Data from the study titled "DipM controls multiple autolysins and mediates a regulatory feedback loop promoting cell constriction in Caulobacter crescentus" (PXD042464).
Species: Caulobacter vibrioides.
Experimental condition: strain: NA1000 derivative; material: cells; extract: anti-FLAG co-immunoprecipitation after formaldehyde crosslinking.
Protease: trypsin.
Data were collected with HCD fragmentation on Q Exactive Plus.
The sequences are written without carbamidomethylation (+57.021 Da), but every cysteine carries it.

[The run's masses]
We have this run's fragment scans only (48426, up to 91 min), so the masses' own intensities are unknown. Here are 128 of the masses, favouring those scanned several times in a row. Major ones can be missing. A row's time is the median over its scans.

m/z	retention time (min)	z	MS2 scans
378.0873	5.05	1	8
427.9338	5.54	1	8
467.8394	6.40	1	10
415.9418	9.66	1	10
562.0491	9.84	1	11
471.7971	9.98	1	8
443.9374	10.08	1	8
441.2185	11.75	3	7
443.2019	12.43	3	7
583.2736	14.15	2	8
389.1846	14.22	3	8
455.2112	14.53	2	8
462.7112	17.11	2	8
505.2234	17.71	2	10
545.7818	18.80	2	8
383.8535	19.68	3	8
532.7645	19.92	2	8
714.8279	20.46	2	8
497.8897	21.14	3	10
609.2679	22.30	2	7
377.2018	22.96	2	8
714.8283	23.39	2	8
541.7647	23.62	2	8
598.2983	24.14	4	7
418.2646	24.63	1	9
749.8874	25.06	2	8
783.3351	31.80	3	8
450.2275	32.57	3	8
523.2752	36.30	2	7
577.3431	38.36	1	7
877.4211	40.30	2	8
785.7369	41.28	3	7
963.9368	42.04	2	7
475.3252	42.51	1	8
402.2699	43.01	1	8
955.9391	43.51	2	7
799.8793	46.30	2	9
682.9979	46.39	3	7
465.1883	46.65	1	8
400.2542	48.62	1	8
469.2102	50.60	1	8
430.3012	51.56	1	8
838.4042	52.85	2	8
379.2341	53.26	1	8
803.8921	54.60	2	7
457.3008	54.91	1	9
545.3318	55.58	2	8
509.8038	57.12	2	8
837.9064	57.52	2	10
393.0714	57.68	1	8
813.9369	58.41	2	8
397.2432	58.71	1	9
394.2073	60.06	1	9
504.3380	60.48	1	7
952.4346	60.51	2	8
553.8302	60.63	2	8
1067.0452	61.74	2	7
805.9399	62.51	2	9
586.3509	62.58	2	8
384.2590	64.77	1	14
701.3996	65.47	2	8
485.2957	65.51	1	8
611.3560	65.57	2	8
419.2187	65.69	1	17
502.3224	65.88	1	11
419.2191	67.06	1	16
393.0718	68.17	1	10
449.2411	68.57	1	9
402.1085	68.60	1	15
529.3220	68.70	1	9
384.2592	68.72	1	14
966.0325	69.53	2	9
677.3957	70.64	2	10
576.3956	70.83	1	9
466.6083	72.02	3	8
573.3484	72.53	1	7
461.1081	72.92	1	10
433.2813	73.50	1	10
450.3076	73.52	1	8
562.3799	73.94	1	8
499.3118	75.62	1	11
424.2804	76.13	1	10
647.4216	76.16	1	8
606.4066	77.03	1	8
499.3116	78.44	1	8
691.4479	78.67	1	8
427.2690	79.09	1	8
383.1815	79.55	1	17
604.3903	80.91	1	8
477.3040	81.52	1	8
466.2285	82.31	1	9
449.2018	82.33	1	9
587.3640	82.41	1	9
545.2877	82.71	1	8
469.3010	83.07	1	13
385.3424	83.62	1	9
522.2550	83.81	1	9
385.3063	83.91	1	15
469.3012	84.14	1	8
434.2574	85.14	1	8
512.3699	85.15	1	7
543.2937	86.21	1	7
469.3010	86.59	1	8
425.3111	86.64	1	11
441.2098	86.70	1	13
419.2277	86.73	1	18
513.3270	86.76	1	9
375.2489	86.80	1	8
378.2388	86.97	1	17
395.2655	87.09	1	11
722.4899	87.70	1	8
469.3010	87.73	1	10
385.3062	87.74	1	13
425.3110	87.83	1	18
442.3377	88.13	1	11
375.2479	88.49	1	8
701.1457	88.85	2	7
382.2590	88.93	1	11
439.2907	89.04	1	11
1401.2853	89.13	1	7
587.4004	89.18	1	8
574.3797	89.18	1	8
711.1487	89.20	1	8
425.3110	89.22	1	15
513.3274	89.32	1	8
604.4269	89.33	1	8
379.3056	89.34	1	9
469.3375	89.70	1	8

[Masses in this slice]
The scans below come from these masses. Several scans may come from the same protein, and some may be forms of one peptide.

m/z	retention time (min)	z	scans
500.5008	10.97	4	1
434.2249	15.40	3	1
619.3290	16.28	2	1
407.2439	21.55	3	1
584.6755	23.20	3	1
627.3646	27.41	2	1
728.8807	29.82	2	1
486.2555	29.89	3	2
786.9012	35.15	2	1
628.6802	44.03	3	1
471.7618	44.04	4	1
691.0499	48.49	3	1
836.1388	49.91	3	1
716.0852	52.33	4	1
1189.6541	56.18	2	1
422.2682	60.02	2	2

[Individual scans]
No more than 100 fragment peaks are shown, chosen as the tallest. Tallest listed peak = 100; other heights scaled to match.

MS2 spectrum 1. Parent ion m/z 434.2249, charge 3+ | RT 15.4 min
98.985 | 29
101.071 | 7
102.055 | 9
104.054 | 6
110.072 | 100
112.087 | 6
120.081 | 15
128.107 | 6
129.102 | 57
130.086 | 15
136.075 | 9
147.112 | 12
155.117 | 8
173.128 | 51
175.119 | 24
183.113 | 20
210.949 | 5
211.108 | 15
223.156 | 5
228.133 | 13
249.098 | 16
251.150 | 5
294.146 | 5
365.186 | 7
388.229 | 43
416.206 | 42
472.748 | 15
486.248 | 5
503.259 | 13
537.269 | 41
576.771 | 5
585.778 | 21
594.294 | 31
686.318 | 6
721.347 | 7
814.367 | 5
ID: LNELGRDN[+0.9840]GVGR
ID confidence: very high, 99%
Lower-ranked matches: none
Source protein: Argininosuccinate synthase (argG, B8GXL9)
Peak labels:
| m/z | ion |
|---|---|
| 175.12 | y1 |
| 388.23 | y4 |
| 503.26 | y5 |
| 416.21 | y8 2+ |
| 472.75 | y9 2+ |
| 537.27 | y10 2+ |
| 594.29 | y11 2+ |
| 228.13 | b2 |
| 814.37 | y8-NH3 |
| 585.78 | y11-NH3 2+ |
| 211.11 | b2-NH3 |
| 102.06 | E immonium |
| 112.09 | R-NH3 immonium |

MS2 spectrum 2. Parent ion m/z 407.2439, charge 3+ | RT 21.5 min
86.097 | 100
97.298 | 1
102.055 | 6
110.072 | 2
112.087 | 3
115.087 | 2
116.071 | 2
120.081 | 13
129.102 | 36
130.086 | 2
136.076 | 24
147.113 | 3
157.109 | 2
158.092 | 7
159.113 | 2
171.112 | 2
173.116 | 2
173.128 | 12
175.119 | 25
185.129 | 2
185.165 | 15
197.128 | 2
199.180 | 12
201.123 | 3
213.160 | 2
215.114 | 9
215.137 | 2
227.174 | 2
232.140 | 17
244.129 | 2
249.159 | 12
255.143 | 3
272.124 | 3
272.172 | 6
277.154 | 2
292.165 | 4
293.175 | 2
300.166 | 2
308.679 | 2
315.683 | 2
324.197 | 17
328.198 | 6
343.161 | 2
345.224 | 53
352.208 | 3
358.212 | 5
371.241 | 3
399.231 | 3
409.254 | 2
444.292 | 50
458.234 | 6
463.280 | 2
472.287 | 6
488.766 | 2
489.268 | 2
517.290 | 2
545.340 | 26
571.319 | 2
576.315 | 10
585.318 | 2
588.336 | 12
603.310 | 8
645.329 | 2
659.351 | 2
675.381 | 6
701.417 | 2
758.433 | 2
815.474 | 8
ID: LYKGNVTVIGR
ID confidence: very high, 99%
Lower-ranked matches: none
Source protein: Argininosuccinate synthase (argG, B8GXL9)
Peak labels:
| m/z | ion |
|---|---|
| 175.12 | y1 |
| 232.14 | y2 |
| 345.22 | y3 |
| 173.12 | y3 2+ |
| 444.29 | y4 |
| 545.34 | y5 |
| 815.47 | y8 |
| 472.29 | y9 2+ |
| 277.15 | b2 |
| 576.32 | b5 |
| 675.38 | b6 |
| 157.11 | y1-H2O |
| 158.09 | y1-NH3 |
| 215.11 | y2-NH3 |
| 328.20 | y3-NH3 |
| 399.23 | y8-H2O 2+ |
| 463.28 | y9-H2O 2+ |
| 249.16 | a2 |
| 171.11 | IG internal |
| 173.13 | VT-CO internal |
| 185.17 | VI-CO internal |
| 201.12 | VT internal |
| 213.16 | VI internal |
| 292.17 | YK internal |
| 300.17 | KGN internal |
| 86.10 | L/I immonium |
| 112.09 | R-NH3 immonium |
| 136.08 | Y immonium |

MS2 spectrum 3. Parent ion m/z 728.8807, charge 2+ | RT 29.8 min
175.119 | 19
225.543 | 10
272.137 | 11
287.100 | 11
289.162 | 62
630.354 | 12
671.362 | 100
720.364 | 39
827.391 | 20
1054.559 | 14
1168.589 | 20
ID: DNGVGRLDLVENR
ID confidence: high, 90%
Lower-ranked matches: none
Source protein: Argininosuccinate synthase (argG, B8GXL9)
Peak labels:
| m/z | ion |
|---|---|
| 175.12 | y1 |
| 289.16 | y2 |
| 630.35 | y5 |
| 671.36 | y12 2+ |
| 287.10 | b3 |
| 827.39 | b8 |
| 1168.59 | b11 |
| 272.14 | y2-NH3 |
| 1054.56 | y9-NH3 |
| 720.36 | parent-NH3 2+ |

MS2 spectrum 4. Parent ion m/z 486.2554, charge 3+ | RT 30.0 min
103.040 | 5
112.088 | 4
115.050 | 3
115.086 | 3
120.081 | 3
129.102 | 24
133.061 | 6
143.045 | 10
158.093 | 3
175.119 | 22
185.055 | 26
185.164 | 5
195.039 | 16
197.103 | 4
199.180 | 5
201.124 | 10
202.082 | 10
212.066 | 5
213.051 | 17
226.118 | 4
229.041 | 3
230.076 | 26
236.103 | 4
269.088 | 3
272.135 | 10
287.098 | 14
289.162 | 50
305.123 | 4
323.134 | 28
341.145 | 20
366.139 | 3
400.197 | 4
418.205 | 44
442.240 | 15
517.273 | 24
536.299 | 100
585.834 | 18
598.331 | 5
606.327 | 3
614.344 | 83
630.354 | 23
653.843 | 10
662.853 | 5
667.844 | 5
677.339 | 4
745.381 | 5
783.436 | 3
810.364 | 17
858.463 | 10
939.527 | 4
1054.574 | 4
Same neutral mass as scan 3, in a different charge state and at about the same time. The peaks in common include that scan's b3, y1, y2 and y5.
ID: DNGVGRLDLVENR
ID confidence: very high, 99%
Lower-ranked matches: none
Source protein: Argininosuccinate synthase (argG, B8GXL9)
Peak labels:
| m/z | ion |
|---|---|
| 175.12 | y1 |
| 289.16 | y2 |
| 418.21 | y3 |
| 517.27 | y4 |
| 630.35 | y5 |
| 745.38 | y6 |
| 858.46 | y7 |
| 536.30 | y9 2+ |
| 585.83 | y10 2+ |
| 614.34 | y11 2+ |
| 230.08 | b2 |
| 287.10 | b3 |
| 158.09 | y1-NH3 |
| 272.14 | y2-NH3 |
| 400.20 | y3-H2O |
| 662.85 | y12-NH3 2+ |
| 212.07 | b2-H2O |
| 213.05 | b2-NH3 |
| 269.09 | b3-H2O |
| 202.08 | a2 |
| 442.24 | GRLD internal |
| 112.09 | R-NH3 immonium |

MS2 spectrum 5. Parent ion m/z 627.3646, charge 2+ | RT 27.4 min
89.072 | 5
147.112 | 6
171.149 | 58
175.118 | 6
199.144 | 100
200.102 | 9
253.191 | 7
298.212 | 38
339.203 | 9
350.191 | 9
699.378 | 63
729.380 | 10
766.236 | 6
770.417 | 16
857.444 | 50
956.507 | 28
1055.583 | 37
ID: VVVVSAPAEVQR
ID confidence: very high, 99%
Lower-ranked matches: none
Source protein: Dephospho-CoA kinase (coaE, P58100)
Peak labels:
| m/z | ion |
|---|---|
| 175.12 | y1 |
| 699.38 | y6 |
| 350.19 | y6 2+ |
| 770.42 | y7 |
| 857.44 | y8 |
| 956.51 | y9 |
| 1055.58 | y10 |
| 199.14 | b2 |
| 298.21 | b3 |
| 171.15 | a2 |

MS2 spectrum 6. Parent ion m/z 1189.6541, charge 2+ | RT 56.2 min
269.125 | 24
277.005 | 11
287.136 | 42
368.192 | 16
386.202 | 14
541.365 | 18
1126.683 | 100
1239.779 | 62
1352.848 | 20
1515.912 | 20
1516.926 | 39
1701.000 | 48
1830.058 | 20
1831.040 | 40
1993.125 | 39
ID: ANTVYEGQYLLGTSIARPLIAK
ID confidence: high, 90%
Lower-ranked matches: none
Source protein: Argininosuccinate synthase (argG, B8GXL9)
Peak labels:
| m/z | ion |
|---|---|
| 541.37 | y5 |
| 1126.68 | y11 |
| 1239.78 | y12 |
| 1352.85 | y13 |
| 1515.91 | y14 |
| 1701.00 | y16 |
| 1830.06 | y17 |
| 1993.13 | y18 |
| 287.14 | b3 |
| 386.20 | b4 |
| 269.13 | b3-H2O |
| 368.19 | b4-H2O |

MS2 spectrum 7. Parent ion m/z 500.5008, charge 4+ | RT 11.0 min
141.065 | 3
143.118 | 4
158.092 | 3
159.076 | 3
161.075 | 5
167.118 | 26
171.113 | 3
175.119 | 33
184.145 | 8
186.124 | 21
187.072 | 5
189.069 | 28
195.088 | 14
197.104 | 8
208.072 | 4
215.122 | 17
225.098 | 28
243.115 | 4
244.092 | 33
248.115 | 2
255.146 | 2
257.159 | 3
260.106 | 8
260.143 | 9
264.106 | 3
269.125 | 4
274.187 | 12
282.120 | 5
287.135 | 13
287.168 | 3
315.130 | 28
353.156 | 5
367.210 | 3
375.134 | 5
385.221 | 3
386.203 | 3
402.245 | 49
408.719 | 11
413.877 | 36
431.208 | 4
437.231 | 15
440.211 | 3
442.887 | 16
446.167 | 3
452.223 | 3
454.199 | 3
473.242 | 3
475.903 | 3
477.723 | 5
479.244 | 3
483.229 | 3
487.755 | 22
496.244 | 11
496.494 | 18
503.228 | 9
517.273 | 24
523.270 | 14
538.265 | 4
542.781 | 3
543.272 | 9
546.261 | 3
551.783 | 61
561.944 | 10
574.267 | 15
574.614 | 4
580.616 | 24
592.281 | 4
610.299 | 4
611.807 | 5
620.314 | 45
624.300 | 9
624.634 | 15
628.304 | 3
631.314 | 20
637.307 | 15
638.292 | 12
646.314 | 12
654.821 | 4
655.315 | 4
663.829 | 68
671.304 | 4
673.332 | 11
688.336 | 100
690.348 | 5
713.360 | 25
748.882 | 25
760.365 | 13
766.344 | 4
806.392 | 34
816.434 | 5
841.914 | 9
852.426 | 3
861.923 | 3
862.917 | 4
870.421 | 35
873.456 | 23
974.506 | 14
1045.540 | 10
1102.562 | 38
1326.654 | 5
ID: KMGADAVSHGATGKGNDQVR
ID confidence: very high, 99%
Lower-ranked matches: none
Source protein: Argininosuccinate synthase (argG, B8GXL9)
Peak labels:
| m/z | ion |
|---|---|
| 175.12 | y1 |
| 274.19 | y2 |
| 402.25 | y3 |
| 517.27 | y4 |
| 631.31 | y5 |
| 688.34 | y6 |
| 816.43 | y7 |
| 408.72 | y7 2+ |
| 873.46 | y8 |
| 437.23 | y8 2+ |
| 974.51 | y9 |
| 487.76 | y9 2+ |
| 1045.54 | y10 |
| 523.27 | y10 2+ |
| 1102.56 | y11 |
| 551.78 | y11 2+ |
| 620.31 | y12 2+ |
| 413.88 | y12 3+ |
| 1326.65 | y13 |
| 663.83 | y13 2+ |
| 442.89 | y13 3+ |
| 713.36 | y14 2+ |
| 475.90 | y14 3+ |
| 748.88 | y15 2+ |
| 806.39 | y16 2+ |
| 841.91 | y17 2+ |
| 870.42 | y18 2+ |
| 580.62 | y18 3+ |
| 624.30 | y19 3+ |
| 260.14 | b2 |
| 503.23 | b5 |
| 574.27 | b6 |
| 673.33 | b7 |
| 760.37 | b8 |
| 477.72 | b10 2+ |
| 592.28 | b13 2+ |
| 158.09 | y1-NH3 |
| 257.16 | y2-NH3 |
| 385.22 | y3-NH3 |
| 671.30 | y6-NH3 |
| 479.24 | y9-NH3 2+ |
| 542.78 | y11-H2O 2+ |
| 543.27 | y11-NH3 2+ |
| 611.81 | y12-NH3 2+ |
| 654.82 | y13-H2O 2+ |
| 861.92 | y18-NH3 2+ |
| 243.12 | b2-NH3 |
| 655.32 | b7-H2O |
| 440.21 | b9-H2O 2+ |
| 496.24 | parent-NH3 4+ |
| 141.07 | TG-H2O internal |
| 143.12 | AV-CO internal |
| 159.08 | TG internal |
| 161.08 | MG-CO internal |
| 171.11 | AV internal |
| 186.12 | GK internal |
| 187.07 | AD internal |
| 189.07 | MG internal |
| 195.09 | HG internal |
| 197.10 | SH-CO internal |
| 225.10 | SH internal |
| 244.09 | DQ internal |
| 260.11 | MGA internal |
| 282.12 | SHG internal |
| 287.14 | GATG internal |
| 315.13 | GADA internal |
| 353.16 | SHGA internal |
| 375.13 | MGAD internal |
| 496.49 | parent-NH3 4+ isotope |
| 624.63 | y19 3+ isotope |

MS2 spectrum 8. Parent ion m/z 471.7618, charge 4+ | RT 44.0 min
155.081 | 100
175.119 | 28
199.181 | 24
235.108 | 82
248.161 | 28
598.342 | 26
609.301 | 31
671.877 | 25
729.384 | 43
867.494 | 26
ID: EALLDFAEKHQIQITK
ID confidence: high, 90%
Lower-ranked matches: none
Source protein: Argininosuccinate synthase (argG, B8GXL9)
Peak labels:
| m/z | ion |
|---|---|
| 248.16 | y2 |
| 867.49 | y7 |
| 598.34 | y10 2+ |
| 671.88 | y11 2+ |
| 729.38 | y12 2+ |

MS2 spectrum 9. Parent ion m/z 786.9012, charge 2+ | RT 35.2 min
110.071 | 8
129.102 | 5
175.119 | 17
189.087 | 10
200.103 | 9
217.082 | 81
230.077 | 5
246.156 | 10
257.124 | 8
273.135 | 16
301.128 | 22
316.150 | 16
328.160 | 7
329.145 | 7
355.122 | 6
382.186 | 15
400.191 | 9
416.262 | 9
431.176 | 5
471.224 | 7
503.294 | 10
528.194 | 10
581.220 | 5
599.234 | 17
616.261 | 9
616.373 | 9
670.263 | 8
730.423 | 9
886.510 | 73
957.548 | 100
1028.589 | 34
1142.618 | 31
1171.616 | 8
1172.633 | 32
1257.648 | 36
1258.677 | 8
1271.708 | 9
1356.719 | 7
ID: SEVDNAAVGNLSGIAR
ID confidence: very high, 99%
Lower-ranked matches: none
Source protein: OAR protein (CCNA_00974, A0A0H3C6X0)
Peak labels:
| m/z | ion |
|---|---|
| 175.12 | y1 |
| 246.16 | y2 |
| 416.26 | y4 |
| 503.29 | y5 |
| 616.37 | y6 |
| 730.42 | y7 |
| 886.51 | y9 |
| 957.55 | y10 |
| 1028.59 | y11 |
| 1142.62 | y12 |
| 1257.65 | y13 |
| 1356.72 | y14 |
| 217.08 | b2 |
| 316.15 | b3 |
| 431.18 | b4 |
| 616.26 | b6 |
| 528.19 | b5-NH3 |
| 599.23 | b6-NH3 |
| 670.26 | b7-NH3 |
| 189.09 | a2 |
| 230.08 | DN internal |
| 257.12 | NAA internal |
| 329.15 | VDN internal |

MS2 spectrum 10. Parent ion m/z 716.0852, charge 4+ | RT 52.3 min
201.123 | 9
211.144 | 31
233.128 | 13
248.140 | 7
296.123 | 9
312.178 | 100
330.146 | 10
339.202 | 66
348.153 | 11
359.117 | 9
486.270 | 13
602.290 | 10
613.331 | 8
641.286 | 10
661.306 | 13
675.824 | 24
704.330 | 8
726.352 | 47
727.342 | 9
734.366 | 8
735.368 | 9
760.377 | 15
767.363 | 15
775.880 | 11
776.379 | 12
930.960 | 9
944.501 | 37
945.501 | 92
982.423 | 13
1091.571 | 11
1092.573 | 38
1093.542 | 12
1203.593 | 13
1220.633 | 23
ID: ESPYSLYDQDLVTFEEGKVAYDHR
ID confidence: high, 90%
Lower-ranked matches: none
Source protein: Argininosuccinate synthase (argG, B8GXL9)
Peak labels:
| m/z | ion |
|---|---|
| 312.18 | y2 |
| 661.31 | y5 |
| 760.38 | y6 |
| 945.50 | y8 |
| 1203.59 | y10 |
| 602.29 | y10 2+ |
| 675.82 | y11 2+ |
| 726.35 | y12 2+ |
| 775.88 | y13 2+ |
| 767.36 | y13-NH3 2+ |
| 296.12 | b3-H2O |
| 201.12 | SL internal |
| 330.15 | SPY-H2O internal |
| 348.15 | SPY internal |
| 359.12 | DQD internal |
| 776.38 | y13 2+ isotope |

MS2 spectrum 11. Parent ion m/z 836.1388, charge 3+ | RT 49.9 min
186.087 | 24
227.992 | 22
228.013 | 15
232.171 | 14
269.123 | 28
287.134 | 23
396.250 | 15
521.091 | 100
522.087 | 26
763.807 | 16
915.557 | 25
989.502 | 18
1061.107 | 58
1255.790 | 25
ID: ANTVYEGQYLLGTSIARPLIAKK
ID confidence: low, 60%
Lower-ranked matches: another sequence or form, low, 40%
Source protein: Argininosuccinate synthase (argG, B8GXL9), if the peptide is right
Peak labels:
| m/z | ion |
|---|---|
| 1061.11 | y19 2+ |
| 186.09 | b2 |
| 287.13 | b3 |
| 269.12 | b3-H2O |

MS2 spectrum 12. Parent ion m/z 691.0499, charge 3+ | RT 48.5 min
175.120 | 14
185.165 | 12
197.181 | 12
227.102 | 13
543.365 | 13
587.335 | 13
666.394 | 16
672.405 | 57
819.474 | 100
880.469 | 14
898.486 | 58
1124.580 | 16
ID: VLARPEMTPEKFEAILAR
ID confidence: high, 90%
Lower-ranked matches: none
Source protein: Dephospho-CoA kinase (coaE, P58100)
Peak labels:
| m/z | ion |
|---|---|
| 175.12 | y1 |
| 543.37 | y5 |
| 672.41 | y6 |
| 819.47 | y7 |
| 587.34 | y10 2+ |
| 666.39 | b6 |
| 898.49 | b8 |
| 1124.58 | b10 |
| 880.47 | b8-H2O |
| 185.17 | a2 |
| 227.10 | PE internal |

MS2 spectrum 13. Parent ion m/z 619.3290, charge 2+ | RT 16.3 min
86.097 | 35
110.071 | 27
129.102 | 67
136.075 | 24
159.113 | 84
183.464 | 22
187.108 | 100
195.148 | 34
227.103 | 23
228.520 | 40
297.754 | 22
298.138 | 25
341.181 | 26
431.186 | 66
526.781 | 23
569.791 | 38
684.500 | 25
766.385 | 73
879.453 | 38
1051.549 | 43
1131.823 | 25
ID: SVTAIGDRYGAK
ID confidence: high, 90%
Lower-ranked matches: none
Source protein: N-acyl-L-amino acid amidohydrolase (CCNA_02540, A0A0H3C9C6)
Peak labels:
| m/z | ion |
|---|---|
| 766.39 | y7 |
| 879.45 | y8 |
| 1051.55 | y10 |
| 187.11 | b2 |
| 129.10 | y1-H2O |
| 341.18 | b4-H2O |
| 159.11 | a2 |
| 86.10 | L/I immonium |
| 136.08 | Y immonium |

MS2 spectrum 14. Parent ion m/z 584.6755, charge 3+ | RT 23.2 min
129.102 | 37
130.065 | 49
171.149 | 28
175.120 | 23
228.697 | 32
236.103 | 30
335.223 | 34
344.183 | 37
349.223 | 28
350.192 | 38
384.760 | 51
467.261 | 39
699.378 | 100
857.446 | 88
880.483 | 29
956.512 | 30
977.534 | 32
Relative to scan 5, this peptide measures about 498.29 Da heavier. Recurring here: that scan's y1, y6, y6 2+, y8 and y9.
ID: RVDKVVVVSAPAEVQR
ID confidence: high, 90%
Lower-ranked matches: none
Source protein: Dephospho-CoA kinase (coaE, P58100)
Peak labels:
| m/z | ion |
|---|---|
| 175.12 | y1 |
| 699.38 | y6 |
| 350.19 | y6 2+ |
| 857.45 | y8 |
| 956.51 | y9 |
| 349.22 | b6 2+ |

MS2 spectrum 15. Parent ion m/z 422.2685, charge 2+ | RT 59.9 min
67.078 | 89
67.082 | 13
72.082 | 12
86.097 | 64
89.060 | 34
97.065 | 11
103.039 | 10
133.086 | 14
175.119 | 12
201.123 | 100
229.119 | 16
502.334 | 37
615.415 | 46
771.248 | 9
ID: DLLTLLR
ID confidence: very high, 98%
Lower-ranked matches: none
Source protein: Dephospho-CoA kinase (coaE, P58100)
Peak labels:
| m/z | ion |
|---|---|
| 175.12 | y1 |
| 502.33 | y4 |
| 615.42 | y5 |
| 229.12 | b2 |
| 201.12 | a2 |
| 86.10 | L/I immonium |

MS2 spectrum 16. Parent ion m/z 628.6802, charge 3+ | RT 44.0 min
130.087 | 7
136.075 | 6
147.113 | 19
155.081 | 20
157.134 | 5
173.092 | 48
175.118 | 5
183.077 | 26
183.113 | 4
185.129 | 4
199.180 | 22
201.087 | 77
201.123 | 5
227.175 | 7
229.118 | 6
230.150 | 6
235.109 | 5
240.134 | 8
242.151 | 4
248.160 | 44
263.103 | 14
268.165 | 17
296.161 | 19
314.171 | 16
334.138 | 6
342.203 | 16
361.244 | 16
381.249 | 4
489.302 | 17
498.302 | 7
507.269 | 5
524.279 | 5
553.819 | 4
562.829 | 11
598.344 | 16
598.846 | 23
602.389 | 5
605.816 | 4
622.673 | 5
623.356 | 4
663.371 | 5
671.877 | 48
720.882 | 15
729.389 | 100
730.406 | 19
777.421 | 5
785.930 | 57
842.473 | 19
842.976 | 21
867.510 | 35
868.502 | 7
Same neutral mass as scan 8, in a different charge state and at about the same time. Shared peaks include scan 8's y2, y7, y10 2+, y11 2+ and y12 2+.
ID: EALLDFAEKHQIQITK
ID confidence: very high, 99%
Lower-ranked matches: none
Source protein: Argininosuccinate synthase (argG, B8GXL9)
Peak labels:
| m/z | ion |
|---|---|
| 147.11 | y1 |
| 248.16 | y2 |
| 361.24 | y3 |
| 489.30 | y4 |
| 602.39 | y5 |
| 867.51 | y7 |
| 498.30 | y8 2+ |
| 562.83 | y9 2+ |
| 598.34 | y10 2+ |
| 671.88 | y11 2+ |
| 729.39 | y12 2+ |
| 785.93 | y13 2+ |
| 842.47 | y14 2+ |
| 201.09 | b2 |
| 314.17 | b3 |
| 130.09 | y1-NH3 |
| 230.15 | y2-H2O |
| 553.82 | y9-H2O 2+ |
| 663.37 | y11-NH3 2+ |
| 720.88 | y12-NH3 2+ |
| 777.42 | y13-NH3 2+ |
| 183.08 | b2-H2O |
| 296.16 | b3-H2O |
| 173.09 | a2 |
| 622.67 | parent-H2O 3+ |
| 157.13 | AL-CO internal |
| 185.13 | AL internal |
| 199.18 | LL-CO internal |
| 201.12 | LD-CO internal |
| 227.18 | LL internal |
| 229.12 | LD internal |
| 235.11 | DF-CO internal |
| 242.15 | QI internal |
| 263.10 | DF internal |
| 334.14 | DFA internal |
| 342.20 | LLD internal |
| 507.27 | HQIQ internal |
| 598.85 | y10 2+ isotope |
| 842.98 | y14 2+ isotope |

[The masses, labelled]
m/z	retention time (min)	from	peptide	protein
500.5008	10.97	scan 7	KMGADAVSHGATGKGNDQVR	argG
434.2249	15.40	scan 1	LNELGRDN[+0.9840]GVGR	argG
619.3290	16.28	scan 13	SVTAIGDRYGAK	N-acyl-L-amino acid amidohydrolase (A0A0H3C9C6)
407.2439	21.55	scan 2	LYKGNVTVIGR	argG
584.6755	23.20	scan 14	RVDKVVVVSAPAEVQR	coaE
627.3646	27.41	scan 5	VVVVSAPAEVQR	coaE
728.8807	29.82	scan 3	DNGVGRLDLVENR	argG
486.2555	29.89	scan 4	DNGVGRLDLVENR	argG
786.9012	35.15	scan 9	SEVDNAAVGNLSGIAR	OAR protein (A0A0H3C6X0)
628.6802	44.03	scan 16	EALLDFAEKHQIQITK	argG
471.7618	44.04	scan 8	EALLDFAEKHQIQITK	argG
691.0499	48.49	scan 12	VLARPEMTPEKFEAILAR	coaE
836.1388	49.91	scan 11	ANTVYEGQYLLGTSIARPLIAKK (uncertain)	argG, if the peptide is right
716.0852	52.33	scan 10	ESPYSLYDQDLVTFEEGKVAYDHR	argG
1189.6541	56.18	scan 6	ANTVYEGQYLLGTSIARPLIAK	argG
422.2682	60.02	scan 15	DLLTLLR	coaE

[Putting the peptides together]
- Scans 1, 2, 3, 4, 6, 7, 8, 10 and 16: 7 peptides of Argininosuccinate synthase (argG, B8GXL9). These scans cover residues 84-105, 113-132, 159-174, 252-270 and 351-385 of its 408 residues. Scan 11 may belong here too.
- Scans 5, 12, 14 and 15: 4 peptides of Dephospho-CoA kinase (coaE, P58100). These scans cover residues 123-138, 141-158 and 188-194 of its 199 residues.